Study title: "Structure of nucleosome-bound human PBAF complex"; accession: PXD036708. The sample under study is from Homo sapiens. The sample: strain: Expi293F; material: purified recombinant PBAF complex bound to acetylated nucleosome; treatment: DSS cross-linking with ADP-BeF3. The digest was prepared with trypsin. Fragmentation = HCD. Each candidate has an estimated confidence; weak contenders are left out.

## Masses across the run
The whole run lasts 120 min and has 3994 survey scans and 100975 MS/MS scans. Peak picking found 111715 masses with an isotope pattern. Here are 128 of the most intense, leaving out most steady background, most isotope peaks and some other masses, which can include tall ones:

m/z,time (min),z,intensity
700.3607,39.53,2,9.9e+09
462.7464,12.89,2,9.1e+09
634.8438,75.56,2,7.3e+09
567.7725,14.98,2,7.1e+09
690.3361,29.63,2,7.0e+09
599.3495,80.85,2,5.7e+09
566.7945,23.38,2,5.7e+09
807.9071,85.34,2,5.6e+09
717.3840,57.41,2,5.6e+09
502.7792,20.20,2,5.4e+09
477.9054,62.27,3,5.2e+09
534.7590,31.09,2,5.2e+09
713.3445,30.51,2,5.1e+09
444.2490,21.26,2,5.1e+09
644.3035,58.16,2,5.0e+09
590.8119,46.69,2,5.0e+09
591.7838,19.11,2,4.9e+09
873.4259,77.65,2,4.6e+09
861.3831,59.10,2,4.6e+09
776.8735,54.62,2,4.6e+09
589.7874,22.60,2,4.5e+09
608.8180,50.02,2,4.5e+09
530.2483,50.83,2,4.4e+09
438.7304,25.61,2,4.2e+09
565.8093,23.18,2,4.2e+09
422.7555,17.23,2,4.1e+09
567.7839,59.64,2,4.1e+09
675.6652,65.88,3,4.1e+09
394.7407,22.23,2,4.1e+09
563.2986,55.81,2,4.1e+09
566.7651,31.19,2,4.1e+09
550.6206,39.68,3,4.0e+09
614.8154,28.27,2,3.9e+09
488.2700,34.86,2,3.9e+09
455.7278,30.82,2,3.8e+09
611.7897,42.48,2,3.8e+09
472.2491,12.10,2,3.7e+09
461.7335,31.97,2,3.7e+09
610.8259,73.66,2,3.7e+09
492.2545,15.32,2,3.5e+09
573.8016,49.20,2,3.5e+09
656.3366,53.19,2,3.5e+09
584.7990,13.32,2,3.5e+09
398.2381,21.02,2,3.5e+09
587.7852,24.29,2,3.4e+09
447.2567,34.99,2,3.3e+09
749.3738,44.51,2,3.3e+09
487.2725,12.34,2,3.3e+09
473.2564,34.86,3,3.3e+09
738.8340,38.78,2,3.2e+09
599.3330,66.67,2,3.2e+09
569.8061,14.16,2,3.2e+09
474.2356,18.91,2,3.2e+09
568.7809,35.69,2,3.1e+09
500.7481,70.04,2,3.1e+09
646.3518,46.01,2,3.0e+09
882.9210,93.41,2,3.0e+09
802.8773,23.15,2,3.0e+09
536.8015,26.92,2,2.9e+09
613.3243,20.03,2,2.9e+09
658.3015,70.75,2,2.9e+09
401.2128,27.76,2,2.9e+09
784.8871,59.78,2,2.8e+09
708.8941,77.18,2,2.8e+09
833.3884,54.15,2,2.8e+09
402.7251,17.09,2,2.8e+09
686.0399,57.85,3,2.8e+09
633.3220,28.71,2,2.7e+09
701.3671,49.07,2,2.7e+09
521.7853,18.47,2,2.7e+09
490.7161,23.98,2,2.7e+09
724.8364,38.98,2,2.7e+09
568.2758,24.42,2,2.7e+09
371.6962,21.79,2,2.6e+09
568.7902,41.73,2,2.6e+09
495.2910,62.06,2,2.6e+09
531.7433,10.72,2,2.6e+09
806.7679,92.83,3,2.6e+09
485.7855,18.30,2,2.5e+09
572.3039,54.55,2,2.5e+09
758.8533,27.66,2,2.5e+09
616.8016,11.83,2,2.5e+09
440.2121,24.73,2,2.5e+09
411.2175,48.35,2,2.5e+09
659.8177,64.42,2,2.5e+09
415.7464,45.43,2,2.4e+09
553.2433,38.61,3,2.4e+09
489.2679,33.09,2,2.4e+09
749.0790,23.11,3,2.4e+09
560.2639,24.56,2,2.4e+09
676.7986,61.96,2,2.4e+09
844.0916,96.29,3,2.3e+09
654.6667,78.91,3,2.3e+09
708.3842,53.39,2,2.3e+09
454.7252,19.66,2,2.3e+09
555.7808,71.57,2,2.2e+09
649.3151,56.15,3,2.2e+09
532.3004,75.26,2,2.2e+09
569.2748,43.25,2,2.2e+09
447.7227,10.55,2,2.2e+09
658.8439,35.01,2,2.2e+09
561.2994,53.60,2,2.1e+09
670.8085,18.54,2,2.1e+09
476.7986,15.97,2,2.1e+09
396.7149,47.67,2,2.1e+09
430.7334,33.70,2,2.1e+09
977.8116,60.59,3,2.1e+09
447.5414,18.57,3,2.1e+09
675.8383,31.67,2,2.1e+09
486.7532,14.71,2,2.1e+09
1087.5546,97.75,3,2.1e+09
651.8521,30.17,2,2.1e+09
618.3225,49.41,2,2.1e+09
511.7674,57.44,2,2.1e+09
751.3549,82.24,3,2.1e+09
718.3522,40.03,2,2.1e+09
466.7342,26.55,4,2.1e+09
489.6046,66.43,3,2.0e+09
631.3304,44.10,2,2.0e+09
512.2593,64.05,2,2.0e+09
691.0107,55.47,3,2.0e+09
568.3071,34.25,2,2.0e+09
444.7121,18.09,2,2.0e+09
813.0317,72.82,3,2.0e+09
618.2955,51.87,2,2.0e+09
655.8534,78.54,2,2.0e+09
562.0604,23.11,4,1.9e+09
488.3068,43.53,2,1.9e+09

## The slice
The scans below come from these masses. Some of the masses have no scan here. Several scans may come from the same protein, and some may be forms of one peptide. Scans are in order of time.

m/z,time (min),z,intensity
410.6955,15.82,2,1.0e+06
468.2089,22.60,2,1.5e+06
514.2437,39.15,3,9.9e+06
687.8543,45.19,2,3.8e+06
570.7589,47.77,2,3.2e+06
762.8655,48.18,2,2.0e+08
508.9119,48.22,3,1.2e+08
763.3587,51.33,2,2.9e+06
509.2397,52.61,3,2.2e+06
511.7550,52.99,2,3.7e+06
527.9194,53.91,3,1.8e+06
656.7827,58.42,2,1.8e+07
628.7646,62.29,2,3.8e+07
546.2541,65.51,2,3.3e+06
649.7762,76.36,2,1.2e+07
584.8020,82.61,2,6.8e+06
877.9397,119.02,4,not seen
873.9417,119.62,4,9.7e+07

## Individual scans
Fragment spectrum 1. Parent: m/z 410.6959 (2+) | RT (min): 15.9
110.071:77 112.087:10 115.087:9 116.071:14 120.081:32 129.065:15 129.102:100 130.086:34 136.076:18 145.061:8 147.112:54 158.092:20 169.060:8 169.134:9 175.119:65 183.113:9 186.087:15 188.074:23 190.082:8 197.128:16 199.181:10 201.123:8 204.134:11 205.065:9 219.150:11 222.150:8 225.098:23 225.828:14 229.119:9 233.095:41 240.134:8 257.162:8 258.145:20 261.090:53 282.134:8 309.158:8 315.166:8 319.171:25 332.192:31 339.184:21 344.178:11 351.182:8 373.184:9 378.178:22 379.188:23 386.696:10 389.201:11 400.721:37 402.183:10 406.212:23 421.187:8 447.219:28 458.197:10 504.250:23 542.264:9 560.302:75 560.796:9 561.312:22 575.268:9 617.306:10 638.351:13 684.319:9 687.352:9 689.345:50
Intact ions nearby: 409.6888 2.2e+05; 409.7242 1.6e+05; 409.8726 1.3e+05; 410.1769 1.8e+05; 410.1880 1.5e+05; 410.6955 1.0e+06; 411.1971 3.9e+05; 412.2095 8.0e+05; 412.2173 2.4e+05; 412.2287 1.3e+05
Interpretation: MEIDGQK (confident, 98%)
Peaks accounted for: y1-H2O 129.102, y1-NH3 130.086, y1 147.112, a2 233.095, y2-H2O 257.162, y2-NH3 258.145, b2 261.090, y3-NH3 315.166, y3 332.192, parent-NH3(2+) 402.183, y4 447.219, y5 560.302, y6 689.345

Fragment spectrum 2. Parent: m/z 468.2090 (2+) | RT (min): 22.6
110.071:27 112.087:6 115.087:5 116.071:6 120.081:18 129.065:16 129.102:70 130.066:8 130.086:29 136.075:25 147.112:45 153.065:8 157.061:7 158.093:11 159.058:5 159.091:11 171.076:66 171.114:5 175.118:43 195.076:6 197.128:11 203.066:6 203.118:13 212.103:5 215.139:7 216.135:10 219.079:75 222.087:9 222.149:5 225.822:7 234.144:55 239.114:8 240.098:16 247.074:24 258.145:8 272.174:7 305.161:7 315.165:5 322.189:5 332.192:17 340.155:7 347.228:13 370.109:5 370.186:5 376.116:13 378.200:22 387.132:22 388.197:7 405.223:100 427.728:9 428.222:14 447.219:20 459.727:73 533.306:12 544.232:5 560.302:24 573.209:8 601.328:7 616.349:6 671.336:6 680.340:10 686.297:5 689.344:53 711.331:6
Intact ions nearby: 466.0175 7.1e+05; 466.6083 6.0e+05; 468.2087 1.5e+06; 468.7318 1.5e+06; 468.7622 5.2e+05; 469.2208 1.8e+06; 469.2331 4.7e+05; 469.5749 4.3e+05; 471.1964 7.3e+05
Relative to scan 1, this peptide measures about 115.03 Da heavier. Shared peaks include that scan's y1, y3, y4, y5 and y6. Moved by the same mass: that scan's b2 to 376.116 (b3 here).
Interpretation: DMEIDGQK (confident, 99%)
Peaks accounted for: y1-H2O 129.102, y1-NH3 130.086, y1 147.112, a2 219.079, b2 247.074, y2-NH3 258.145, y3-NH3 315.165, y3 332.192, b3 376.116, y4 447.219, y5 560.302, y6-H2O 671.336, y6 689.344

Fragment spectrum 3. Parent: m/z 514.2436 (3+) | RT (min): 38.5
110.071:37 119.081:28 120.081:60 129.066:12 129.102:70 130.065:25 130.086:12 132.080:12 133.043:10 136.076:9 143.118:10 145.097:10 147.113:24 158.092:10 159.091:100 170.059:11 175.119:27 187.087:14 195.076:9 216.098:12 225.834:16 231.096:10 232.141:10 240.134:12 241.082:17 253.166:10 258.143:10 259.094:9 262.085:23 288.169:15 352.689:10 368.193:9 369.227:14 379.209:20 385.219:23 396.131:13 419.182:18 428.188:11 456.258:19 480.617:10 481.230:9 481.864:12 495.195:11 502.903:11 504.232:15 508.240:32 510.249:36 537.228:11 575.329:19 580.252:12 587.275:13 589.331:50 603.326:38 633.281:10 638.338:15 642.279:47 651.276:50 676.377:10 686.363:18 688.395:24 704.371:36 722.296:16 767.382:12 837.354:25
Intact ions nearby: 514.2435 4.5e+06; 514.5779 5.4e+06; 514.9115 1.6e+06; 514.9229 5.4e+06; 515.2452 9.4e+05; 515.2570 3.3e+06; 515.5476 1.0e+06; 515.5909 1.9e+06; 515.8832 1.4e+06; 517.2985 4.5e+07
Interpretation: LRDAFTWNM[Oxidation]NEK (confident, 99%)
Peaks accounted for: imm(F) 120.081, y1-H2O 129.102, y1-NH3 130.086, y1 147.113, imm(W) 159.091, y3-NH3(2+) 187.087, b2-NH3 253.166, y2-H2O 258.143, internal NM[Oxidation] 262.085, b6(2+) 352.689, b3-NH3 368.193, b3 385.219, y6(2+) 419.182, b4 456.258, parent-H2O(3+) 508.240, y4 537.228, a5 575.329, y5-CH4SO 587.275, b5 603.326, b10(2+) 633.281, y5 651.276, a6 676.377, b6-H2O 686.363, b6 704.371, y6 837.354

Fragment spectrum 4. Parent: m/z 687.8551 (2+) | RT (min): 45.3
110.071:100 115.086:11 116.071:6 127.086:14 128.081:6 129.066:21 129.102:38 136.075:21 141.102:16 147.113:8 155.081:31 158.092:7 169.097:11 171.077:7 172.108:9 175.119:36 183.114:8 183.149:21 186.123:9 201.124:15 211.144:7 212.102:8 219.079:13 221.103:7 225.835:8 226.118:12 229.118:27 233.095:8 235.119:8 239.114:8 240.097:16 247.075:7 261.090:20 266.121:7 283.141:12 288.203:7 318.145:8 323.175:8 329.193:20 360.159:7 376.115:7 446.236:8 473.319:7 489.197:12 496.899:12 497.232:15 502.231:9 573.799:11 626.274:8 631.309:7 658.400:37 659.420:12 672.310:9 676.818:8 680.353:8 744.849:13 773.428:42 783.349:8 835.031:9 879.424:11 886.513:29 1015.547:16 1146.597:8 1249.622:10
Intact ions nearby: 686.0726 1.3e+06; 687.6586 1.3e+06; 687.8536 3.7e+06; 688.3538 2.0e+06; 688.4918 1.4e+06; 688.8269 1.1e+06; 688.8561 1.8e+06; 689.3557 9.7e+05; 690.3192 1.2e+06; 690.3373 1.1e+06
Interpretation: LDMEIDGQK[Carbamidomethyl]LR (fairly confident, 90%)
Peaks accounted for: y1-NH3 158.092, y1 175.119, a2 201.124, b2 229.118, y2 288.203, b3 360.159, internal DME 376.115, y3 473.319, b4 489.197, y9(2+) 573.799, y10(2+) 631.309, y5 658.400, y6 773.428, y7 886.513, y8 1015.547, y9 1146.597

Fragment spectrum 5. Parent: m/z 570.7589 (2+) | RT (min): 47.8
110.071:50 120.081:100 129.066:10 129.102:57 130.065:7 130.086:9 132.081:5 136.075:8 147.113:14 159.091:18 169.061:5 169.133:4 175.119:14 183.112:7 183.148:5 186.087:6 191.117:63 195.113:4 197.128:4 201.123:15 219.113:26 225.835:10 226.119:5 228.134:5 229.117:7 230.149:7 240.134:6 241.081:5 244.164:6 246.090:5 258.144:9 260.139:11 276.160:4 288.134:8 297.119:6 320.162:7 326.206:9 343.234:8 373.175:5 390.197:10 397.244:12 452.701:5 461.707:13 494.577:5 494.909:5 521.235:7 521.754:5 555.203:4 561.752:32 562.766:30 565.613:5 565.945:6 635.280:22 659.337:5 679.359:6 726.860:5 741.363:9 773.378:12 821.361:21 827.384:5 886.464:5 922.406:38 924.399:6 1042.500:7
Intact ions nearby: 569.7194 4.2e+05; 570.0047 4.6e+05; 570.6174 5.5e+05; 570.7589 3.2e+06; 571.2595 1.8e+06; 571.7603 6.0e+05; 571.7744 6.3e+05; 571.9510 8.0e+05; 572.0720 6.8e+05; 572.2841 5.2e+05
Interpretation: AFTWNMNEK (confident, 99%)
Peaks accounted for: imm(F) 120.081, y1-H2O 129.102, y1-NH3 130.086, y1 147.113, imm(W) 159.091, a2 191.117, b2 219.113, internal NM 246.090, y2-H2O 258.144, internal TW-CO 260.139, internal TW 288.134, b3 320.162, y3-NH3 373.175, y3 390.197, y7-H2O(2+) 452.701, y7(2+) 461.707, y4 521.235, parent-H2O(2+) 561.752, y5 635.280, y6 821.361, y7 922.406

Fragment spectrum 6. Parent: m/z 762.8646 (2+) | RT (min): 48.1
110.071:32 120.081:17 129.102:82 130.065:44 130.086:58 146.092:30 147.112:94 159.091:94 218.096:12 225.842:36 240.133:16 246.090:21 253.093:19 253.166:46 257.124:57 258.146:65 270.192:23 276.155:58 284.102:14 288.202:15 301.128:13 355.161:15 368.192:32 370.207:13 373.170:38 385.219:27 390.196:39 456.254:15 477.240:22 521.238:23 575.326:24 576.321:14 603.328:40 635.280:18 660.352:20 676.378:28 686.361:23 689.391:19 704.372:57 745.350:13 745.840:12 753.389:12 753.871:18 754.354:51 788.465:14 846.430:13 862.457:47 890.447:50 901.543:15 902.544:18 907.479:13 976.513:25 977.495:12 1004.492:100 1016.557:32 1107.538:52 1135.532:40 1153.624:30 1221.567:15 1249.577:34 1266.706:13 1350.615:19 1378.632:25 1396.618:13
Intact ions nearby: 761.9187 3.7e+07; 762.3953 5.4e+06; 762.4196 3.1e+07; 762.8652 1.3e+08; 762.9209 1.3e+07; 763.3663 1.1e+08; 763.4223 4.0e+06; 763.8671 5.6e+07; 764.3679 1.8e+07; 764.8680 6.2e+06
Relative to scan 3, this peptide measures about 15.99 Da lighter. The peaks in common include that scan's b3, b4, b5, b6 and y1. Moved by the same mass: scan 3's y4 to 521.238, y5 to 635.280.
Interpretation: LRDAFTWNMNEK (confident, 99%)
Peaks accounted for: imm(F) 120.081, y1-H2O 129.102, y1-NH3 130.086, y1 147.112, imm(W) 159.091, internal NM-CO 218.096, internal NM 246.090, b2-NH3 253.166, y2-H2O 258.146, b2 270.192, y2 276.155, internal WN 301.128, b3-NH3 368.192, y3-NH3 373.170, b3 385.219, y3 390.196, b4 456.254, y4 521.238, a5 575.326, b5 603.328, y5 635.280, a6 676.378, b6-H2O 686.361, b6 704.372, parent-NH3(2+) 754.354, a7 862.457, b7 890.447, b8 1004.492, a9 1107.538, b9 1135.532, b10 1249.577, a11 1350.615, b11 1378.632

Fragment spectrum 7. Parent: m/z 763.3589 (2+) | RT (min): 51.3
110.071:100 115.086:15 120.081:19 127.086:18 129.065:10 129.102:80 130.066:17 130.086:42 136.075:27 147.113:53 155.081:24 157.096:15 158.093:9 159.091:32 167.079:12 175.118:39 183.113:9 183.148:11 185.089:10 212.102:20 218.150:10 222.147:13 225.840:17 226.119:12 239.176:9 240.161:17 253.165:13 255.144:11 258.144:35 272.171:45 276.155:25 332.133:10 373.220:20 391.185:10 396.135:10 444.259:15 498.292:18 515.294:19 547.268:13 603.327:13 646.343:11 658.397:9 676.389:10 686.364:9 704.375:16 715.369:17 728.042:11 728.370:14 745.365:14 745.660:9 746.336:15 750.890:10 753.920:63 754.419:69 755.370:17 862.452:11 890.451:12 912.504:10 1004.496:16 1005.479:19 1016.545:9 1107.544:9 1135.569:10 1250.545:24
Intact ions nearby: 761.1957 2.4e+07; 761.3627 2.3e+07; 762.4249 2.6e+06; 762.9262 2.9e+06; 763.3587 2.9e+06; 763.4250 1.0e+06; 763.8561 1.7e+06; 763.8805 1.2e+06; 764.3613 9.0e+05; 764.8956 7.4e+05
Relative to scan 6, this peptide measures about 0.99 Da heavier. Recurring here: scan 6's b5, b6, b7, b8, y1 and y2. Moved by the same mass: that scan's b10 to 1250.545, y3 to 391.185.
Interpretation: LRDAFTWNMN[Deamidated]EK (fairly confident, 95%)
Peaks accounted for: imm(F) 120.081, y1-H2O 129.102, y1-NH3 130.086, y1 147.113, imm(W) 159.091, b2-NH3 253.165, y2-H2O 258.144, y2 276.155, y3 391.185, b5 603.327, b6-H2O 686.364, b6 704.375, a7 862.452, b7 890.451, b8 1004.496, b10 1250.545

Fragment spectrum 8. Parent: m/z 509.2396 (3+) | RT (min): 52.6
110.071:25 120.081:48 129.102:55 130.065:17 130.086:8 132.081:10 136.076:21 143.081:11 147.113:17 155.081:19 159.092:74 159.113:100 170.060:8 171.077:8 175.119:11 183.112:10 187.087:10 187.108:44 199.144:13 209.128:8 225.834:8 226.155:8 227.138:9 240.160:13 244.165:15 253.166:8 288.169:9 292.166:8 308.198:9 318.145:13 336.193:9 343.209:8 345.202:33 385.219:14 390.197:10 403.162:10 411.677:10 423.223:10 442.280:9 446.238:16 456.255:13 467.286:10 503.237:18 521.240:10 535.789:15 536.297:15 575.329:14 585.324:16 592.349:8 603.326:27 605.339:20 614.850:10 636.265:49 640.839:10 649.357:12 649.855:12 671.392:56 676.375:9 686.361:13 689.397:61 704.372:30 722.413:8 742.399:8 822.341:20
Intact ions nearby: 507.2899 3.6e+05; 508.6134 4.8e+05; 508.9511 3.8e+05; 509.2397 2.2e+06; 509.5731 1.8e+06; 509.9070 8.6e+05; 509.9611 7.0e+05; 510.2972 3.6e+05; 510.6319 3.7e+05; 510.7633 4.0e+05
The same neutral mass as scan 7, at another charge. A modification may sit on another residue here, which would move the fragments between the two sites. Recurring here: scan 7's b5, b6 and y1.
Interpretation: LRDAFTWN[Deamidated]MNEK (confident, 99%)
Peaks accounted for: imm(F) 120.081, y1-H2O 129.102, y1-NH3 130.086, y1 147.113, imm(W) 159.092, y3-NH3(2+) 187.087, b2-NH3 253.166, b3 385.219, y3 390.197, y6-NH3(2+) 403.162, y6(2+) 411.677, b4 456.255, b8(2+) 503.237, y4 521.240, a5 575.329, b5 603.326, y5 636.265, a6 676.375, b6-H2O 686.361, b6 704.372, y6 822.341

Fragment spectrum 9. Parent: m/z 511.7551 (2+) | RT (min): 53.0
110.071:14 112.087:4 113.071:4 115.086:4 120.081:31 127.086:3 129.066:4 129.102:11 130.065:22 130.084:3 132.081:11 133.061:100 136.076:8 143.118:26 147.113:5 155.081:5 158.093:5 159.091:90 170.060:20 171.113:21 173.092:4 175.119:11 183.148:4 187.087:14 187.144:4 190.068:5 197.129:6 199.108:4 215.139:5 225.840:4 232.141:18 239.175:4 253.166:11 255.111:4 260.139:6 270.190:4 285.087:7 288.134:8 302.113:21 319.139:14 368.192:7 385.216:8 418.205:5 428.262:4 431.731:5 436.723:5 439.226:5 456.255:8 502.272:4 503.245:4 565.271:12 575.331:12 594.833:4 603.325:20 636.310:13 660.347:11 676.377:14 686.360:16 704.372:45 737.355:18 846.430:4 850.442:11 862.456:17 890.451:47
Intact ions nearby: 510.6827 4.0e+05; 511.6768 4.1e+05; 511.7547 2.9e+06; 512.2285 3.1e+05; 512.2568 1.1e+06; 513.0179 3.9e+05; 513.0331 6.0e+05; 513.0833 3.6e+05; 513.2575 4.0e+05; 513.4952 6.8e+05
Against scan 6, the neutral mass is about 502.22 Da lighter. Recurring here: scan 6's b2, b3, b4, b5, b6 and b7. Moved by the same mass: scan 6's y5 to 133.061 (y1 here).
Interpretation: LRDAFTWN (confident, 99%)
Peaks accounted for: imm(R-NH3) 112.087, imm(F) 120.081, y1 133.061, imm(W) 159.091, b2-NH3 253.166, internal TW-CO 260.139, b2 270.190, internal TW 288.134, y2-NH3 302.113, y2 319.139, b3-NH3 368.192, b3 385.216, a4 428.262, b7-H2O(2+) 436.723, b4-NH3 439.226, b4 456.255, parent-NH3(2+) 503.245, a5 575.331, b5 603.325, a6 676.377, b6-H2O 686.360, b6 704.372, a7 862.456, b7 890.451

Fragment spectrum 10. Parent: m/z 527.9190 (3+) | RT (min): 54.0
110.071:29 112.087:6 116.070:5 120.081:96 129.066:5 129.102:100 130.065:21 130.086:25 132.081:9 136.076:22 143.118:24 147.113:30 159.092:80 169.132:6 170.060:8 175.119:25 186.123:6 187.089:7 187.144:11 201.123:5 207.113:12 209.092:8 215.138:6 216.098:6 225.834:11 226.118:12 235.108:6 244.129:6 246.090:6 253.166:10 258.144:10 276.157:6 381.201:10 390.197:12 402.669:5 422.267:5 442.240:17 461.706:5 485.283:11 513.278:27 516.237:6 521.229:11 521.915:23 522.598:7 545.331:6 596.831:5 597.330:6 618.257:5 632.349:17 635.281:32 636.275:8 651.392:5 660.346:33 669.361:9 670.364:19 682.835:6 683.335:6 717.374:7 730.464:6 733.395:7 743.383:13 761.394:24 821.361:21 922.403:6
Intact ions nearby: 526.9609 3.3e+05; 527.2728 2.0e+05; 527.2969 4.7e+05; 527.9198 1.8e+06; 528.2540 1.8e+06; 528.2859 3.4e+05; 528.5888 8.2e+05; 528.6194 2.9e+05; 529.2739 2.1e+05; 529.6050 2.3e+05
Interpretation: [Carbamidomethyl]-LRDAFTWNMNEK (tentative, 40%); alternatively LRD[Carbamidomethyl]AFTWNMNEK (doubtful, 30%)
The doubt is over which residue is modified.
Peaks accounted for under the best match: imm(R-NH3) 112.087, imm(F) 120.081, y1-H2O 129.102, y1-NH3 130.086, a1 143.118, y1 147.113, imm(W) 159.092, y3-NH3(2+) 187.089, internal NM 246.090, y2-H2O 258.144, y2 276.157, b6(2+) 381.201, y3 390.197, y6-NH3(2+) 402.669, b3 442.240, y7(2+) 461.706, a4 485.283, b4 513.278, parent-H2O(3+) 521.915, y5-NH3 618.257, a5 632.349, y5 635.281, b5 660.346, a6 733.395, b6-H2O 743.383, b6 761.394, y6 821.361, y7 922.403

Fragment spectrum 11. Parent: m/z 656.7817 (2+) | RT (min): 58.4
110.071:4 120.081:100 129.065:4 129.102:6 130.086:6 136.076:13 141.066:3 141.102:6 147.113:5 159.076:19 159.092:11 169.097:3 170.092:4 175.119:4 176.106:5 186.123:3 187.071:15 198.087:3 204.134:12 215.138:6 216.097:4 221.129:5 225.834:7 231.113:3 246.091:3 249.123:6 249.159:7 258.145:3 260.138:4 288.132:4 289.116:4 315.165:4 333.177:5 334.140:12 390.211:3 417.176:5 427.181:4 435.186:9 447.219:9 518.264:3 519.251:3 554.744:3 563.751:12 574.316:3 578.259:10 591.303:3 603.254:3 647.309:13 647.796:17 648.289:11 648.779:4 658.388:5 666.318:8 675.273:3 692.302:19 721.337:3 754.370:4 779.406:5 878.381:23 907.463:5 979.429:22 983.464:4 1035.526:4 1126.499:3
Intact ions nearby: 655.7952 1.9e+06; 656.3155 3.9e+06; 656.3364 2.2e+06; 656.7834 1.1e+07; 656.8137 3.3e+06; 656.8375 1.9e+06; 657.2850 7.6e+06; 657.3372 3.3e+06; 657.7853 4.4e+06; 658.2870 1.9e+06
Interpretation: DAFTWNMNE[Carbamidomethyl]K (leaning, 70%)
Peaks accounted for: imm(F) 120.081, y1-H2O 129.102, y1-NH3 130.086, y1 147.113, a2 159.076, imm(W) 159.092, b2 187.071, internal FT-CO 221.129, internal FT-H2O 231.113, internal NM 246.091, internal FT 249.123, internal TW-CO 260.138, internal TW 288.132, y2-H2O 315.165, y2 333.177, b3 334.140, b4-H2O 417.176, b4 435.186, y3 447.219, y8-H2O(2+) 554.744, y8(2+) 563.751, y4 578.259, b5-H2O 603.254, y5-NH3 675.273, y5 692.302, y6 878.381, y7 979.429, y8 1126.499

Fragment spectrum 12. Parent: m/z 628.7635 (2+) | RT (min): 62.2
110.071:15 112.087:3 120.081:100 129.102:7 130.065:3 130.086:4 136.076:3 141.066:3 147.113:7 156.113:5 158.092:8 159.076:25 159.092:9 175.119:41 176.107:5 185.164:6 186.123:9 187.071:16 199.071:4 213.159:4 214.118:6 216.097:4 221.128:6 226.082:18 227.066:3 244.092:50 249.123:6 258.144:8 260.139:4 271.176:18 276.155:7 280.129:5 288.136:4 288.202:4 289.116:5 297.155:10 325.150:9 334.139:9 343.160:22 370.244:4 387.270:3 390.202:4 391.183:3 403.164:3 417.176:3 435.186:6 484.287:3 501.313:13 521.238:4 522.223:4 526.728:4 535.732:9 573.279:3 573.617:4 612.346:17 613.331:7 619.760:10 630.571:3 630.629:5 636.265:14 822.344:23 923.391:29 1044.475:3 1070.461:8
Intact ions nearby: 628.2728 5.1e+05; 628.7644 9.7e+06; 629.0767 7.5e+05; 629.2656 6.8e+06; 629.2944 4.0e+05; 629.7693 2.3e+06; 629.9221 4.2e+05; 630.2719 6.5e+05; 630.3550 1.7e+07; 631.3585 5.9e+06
Compared with scan 8, the neutral mass is about 269.18 Da lighter. The peaks in common include scan 8's y1, y5 and y6. Moved by the same mass: scan 8's b4 to 187.071 (b2 here), b5 to 334.139 (b3 here), b6 to 435.186 (b4 here).
Interpretation: DAFTWNMN[Deamidated]EK (tentative, 60%); alternatively DAFTWN[Deamidated]MNEK (doubtful, 35%)
The doubt is over which residue is modified.
Peaks accounted for under the best match: imm(F) 120.081, y1-H2O 129.102, y1-NH3 130.086, y1 147.113, a2 159.076, imm(W) 159.092, b2 187.071, internal FT-CO 221.128, internal FT 249.123, y2-H2O 258.144, internal TW-CO 260.139, y2 276.155, internal TW 288.136, b3 334.139, y3 391.183, y6-NH3(2+) 403.164, b4-H2O 417.176, b4 435.186, y4 522.223, y8-H2O(2+) 526.728, y8(2+) 535.732, parent-H2O(2+) 619.760, y5 636.265, y6 822.344, y7 923.391, y8 1070.461

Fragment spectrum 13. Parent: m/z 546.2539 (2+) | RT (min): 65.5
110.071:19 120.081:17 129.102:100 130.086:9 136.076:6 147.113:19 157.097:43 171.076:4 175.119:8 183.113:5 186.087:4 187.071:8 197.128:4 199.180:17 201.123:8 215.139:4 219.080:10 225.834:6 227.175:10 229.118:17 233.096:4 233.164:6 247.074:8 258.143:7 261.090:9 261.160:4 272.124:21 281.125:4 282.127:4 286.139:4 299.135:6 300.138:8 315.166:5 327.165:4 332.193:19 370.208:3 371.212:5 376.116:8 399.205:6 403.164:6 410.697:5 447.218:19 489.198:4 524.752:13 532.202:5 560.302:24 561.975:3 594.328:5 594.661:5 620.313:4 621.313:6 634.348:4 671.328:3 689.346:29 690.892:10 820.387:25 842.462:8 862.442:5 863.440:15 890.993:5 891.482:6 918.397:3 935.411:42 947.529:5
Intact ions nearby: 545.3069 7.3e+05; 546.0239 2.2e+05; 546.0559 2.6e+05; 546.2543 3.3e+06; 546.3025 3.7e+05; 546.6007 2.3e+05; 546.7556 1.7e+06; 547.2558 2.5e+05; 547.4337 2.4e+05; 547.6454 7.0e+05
Compared with scan 2, the neutral mass is about 156.09 Da heavier. Shared peaks include that scan's y1, y3, y4, y5 and y6. Moved by the same mass: that scan's b2 to 403.164 (b3 here), b3 to 532.202 (b4 here).
Interpretation: [Carbamyl]-LDMEIDGQK (fairly confident, 85%)
Peaks accounted for: a1 129.102, y1-NH3 130.086, y1 147.113, b1 157.097, internal GQ 186.087, internal ID-CO 201.123, internal DM-CO 219.080, internal ID 229.118, internal ME-CO 233.096, internal DM 247.074, y2-NH3 258.143, internal ME 261.090, b2 272.124, internal IDG 286.139, y3-NH3 315.166, y3 332.193, internal DME 376.116, b3 403.164, y7(2+) 410.697, y4 447.218, internal DMEI 489.198, b4 532.202, y5 560.302, y6-H2O 671.328, y6 689.346, y7 820.387, y8 935.411

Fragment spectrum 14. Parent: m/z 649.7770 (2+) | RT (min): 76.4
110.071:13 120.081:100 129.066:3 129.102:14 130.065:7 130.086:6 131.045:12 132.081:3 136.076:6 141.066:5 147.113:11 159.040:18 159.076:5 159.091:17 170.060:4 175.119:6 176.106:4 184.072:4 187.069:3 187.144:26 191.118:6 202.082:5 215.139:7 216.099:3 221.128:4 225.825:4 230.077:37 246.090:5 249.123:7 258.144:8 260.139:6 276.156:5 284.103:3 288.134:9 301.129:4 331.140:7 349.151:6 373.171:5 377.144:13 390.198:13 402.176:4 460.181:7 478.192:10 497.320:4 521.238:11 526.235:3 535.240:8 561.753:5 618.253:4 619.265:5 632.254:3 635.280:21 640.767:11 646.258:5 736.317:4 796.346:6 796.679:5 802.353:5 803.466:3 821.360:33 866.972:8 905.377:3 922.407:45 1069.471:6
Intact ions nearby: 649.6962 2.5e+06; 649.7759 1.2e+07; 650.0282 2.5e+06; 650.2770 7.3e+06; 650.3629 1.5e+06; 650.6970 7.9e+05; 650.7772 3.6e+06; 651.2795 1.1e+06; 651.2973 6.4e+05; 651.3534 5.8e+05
Compared with scan 5, the neutral mass is about 158.04 Da heavier. The peaks in common include scan 5's y1, y3, y4, y5, y6 and y7. Moved by the same mass: scan 5's b2 to 377.144 (b3 here), b3 to 478.192 (b4 here).
Interpretation: [Carbamyl]-DAFTWNMNEK (fairly confident, 90%)
Peaks accounted for: imm(F) 120.081, y1-H2O 129.102, y1-NH3 130.086, a1 131.045, y1 147.113, b1 159.040, imm(W) 159.091, a2 202.082, internal FT-CO 221.128, b2 230.077, internal NM 246.090, internal FT 249.123, y2-H2O 258.144, internal TW-CO 260.139, y2 276.156, internal TW 288.134, internal WN 301.129, a3 349.151, y3-NH3 373.171, b3 377.144, y3 390.198, y6-H2O(2+) 402.176, b4-H2O 460.181, b4 478.192, y4 521.238, y8-H2O(2+) 526.235, y8(2+) 535.240, y9-H2O(2+) 561.753, y5-NH3 618.253, y5 635.280, parent-H2O(2+) 640.767, b5-H2O 646.258, y6 821.360, y7-NH3 905.377, y7 922.407, y8 1069.471

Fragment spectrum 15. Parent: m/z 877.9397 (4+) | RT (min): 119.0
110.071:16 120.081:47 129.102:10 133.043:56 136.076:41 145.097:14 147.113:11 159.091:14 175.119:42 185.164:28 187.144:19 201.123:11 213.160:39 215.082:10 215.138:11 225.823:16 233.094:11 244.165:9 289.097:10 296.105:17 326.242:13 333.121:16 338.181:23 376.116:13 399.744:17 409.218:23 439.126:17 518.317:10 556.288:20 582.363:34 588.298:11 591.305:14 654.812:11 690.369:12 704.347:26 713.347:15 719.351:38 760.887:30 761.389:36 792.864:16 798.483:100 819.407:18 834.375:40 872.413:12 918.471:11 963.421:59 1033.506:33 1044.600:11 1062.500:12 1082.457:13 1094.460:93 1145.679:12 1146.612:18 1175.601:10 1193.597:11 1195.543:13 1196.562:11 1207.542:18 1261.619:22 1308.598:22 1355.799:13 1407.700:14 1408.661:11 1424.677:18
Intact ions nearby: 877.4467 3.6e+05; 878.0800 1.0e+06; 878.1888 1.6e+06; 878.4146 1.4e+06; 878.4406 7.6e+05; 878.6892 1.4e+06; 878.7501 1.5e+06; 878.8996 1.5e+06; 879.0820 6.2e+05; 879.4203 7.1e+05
Interpretation: LM[Oxidation]TPEMFSEILC[Carbamidomethyl]DDLDLNPLTFVPAIASAIR (tentative, 45%); alternatively LMTPEM[Oxidation]FSEILC[Carbamidomethyl]DDLDLNPLTFVPAIASAIR (tentative, 45%)
The doubt is over which residue is modified.
Peaks accounted for under the best match: imm(F) 120.081, imm(C(cam)) 133.043, y1 175.119, y8(2+) 399.744, y8 798.483, y10 1044.600, b9 1082.457, y11 1145.679, b10 1195.543, b11 1308.598, y13 1355.799
Probable co-eluting peptide: TAC[Carbamidomethyl]YDIDVEVDDTLK [z=2] - y1 147.113, b3 333.121, y6 690.369, y7 819.407, y8 918.471, y9 1033.506, y11 1261.619, y12 1424.677

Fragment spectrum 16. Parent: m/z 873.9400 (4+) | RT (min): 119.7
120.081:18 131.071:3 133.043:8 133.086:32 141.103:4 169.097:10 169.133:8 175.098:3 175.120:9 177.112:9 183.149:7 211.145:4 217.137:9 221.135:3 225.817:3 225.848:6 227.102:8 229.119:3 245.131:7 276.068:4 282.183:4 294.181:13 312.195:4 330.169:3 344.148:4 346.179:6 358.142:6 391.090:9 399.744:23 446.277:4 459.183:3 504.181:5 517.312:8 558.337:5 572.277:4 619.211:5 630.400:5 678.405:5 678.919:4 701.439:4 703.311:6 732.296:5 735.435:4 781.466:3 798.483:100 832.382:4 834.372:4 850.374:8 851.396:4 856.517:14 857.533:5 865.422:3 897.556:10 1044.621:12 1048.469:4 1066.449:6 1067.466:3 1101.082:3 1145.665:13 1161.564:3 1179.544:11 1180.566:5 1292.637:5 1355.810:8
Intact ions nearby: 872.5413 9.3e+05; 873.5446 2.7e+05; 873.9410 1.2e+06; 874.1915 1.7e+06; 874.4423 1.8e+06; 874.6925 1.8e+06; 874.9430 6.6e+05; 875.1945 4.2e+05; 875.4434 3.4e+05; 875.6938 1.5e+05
Interpretation: LMTPEMFSEILC[Carbamidomethyl]DDLDLNPLTFVPAIASAIR (confident, 99%)
Peaks accounted for: imm(F) 120.081, imm(C(cam)) 133.043, internal PA-CO 141.103, internal PA 169.097, y1 175.120, internal PL-CO 183.149, internal PL 211.145, a2 217.137, internal PE 227.102, internal DL 229.119, b2 245.131, internal C[Carbamidomethyl]D 276.068, internal PAI 282.183, internal PLT-H2O 294.181, internal PLT 312.195, internal SEI 330.169, internal DDL 344.148, b3 346.179, internal PEM 358.142, internal C[Carbamidomethyl]DD 391.090, y8(2+) 399.744, y4 446.277, y5 517.312, b5 572.277, y6 630.400, y13(2+) 678.405, y7 701.439, b6 703.311, y14(2+) 735.435, y8-NH3 781.466, y8 798.483, b7-H2O 832.382, b7 850.374, y9 897.556, y10 1044.621, b9 1066.449, y20(2+) 1101.082, y11 1145.665, b10 1179.544, b11 1292.637, y13 1355.810

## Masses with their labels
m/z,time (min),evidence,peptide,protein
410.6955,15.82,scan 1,MEIDGQK,SMARCB1 (or a close relative)
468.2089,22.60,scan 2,DMEIDGQK,SMARCB1
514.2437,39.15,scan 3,LRDAFTWNM[Oxidation]NEK,SMARCB1
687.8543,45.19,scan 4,LDMEIDGQK[Carbamidomethyl]LR,SMARCB1
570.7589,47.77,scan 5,AFTWNMNEK,SMARCB1
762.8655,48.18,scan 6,LRDAFTWNMNEK,SMARCB1
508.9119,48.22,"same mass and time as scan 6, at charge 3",LRDAFTWNMNEK,SMARCB1
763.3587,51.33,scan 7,LRDAFTWNMN[Deamidated]EK,SMARCB1
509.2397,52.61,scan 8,LRDAFTWN[Deamidated]MNEK,SMARCB1
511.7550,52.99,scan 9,LRDAFTWN,SMARCB1
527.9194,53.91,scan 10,[Carbamidomethyl]-LRDAFTWNMNEK (only a guess),"SMARCB1, if the peptide is right"
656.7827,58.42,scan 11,DAFTWNMNE[Carbamidomethyl]K (uncertain),"SMARCB1, if the peptide is right"
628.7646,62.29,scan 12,DAFTWNMN[Deamidated]EK (site uncertain),SMARCB1
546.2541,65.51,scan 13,[Carbamyl]-LDMEIDGQK,SMARCB1
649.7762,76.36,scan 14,[Carbamyl]-DAFTWNMNEK,SMARCB1
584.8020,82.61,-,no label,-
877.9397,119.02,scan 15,LM[Oxidation]TPEMFSEILC[Carbamidomethyl]DDLDLNPLTFVPAIASAIR (site uncertain),SMARCB1
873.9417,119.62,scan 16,LMTPEMFSEILC[Carbamidomethyl]DDLDLNPLTFVPAIASAIR,SMARCB1

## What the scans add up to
- Scans 1, 2, 3, 4, 5, 6, 7, 8, 9, 12, 13, 14, 15 and 16: 9 peptides of SWI/SNF-related matrix-associated actin-dependent regulator of chromatin subfamily B member 1 (SMARCB1, Q12824). These scans cover residues 191-242 of its 385 residues. 1 of the peptides could also come from a close relative. Scans 10 and 11 may belong here too.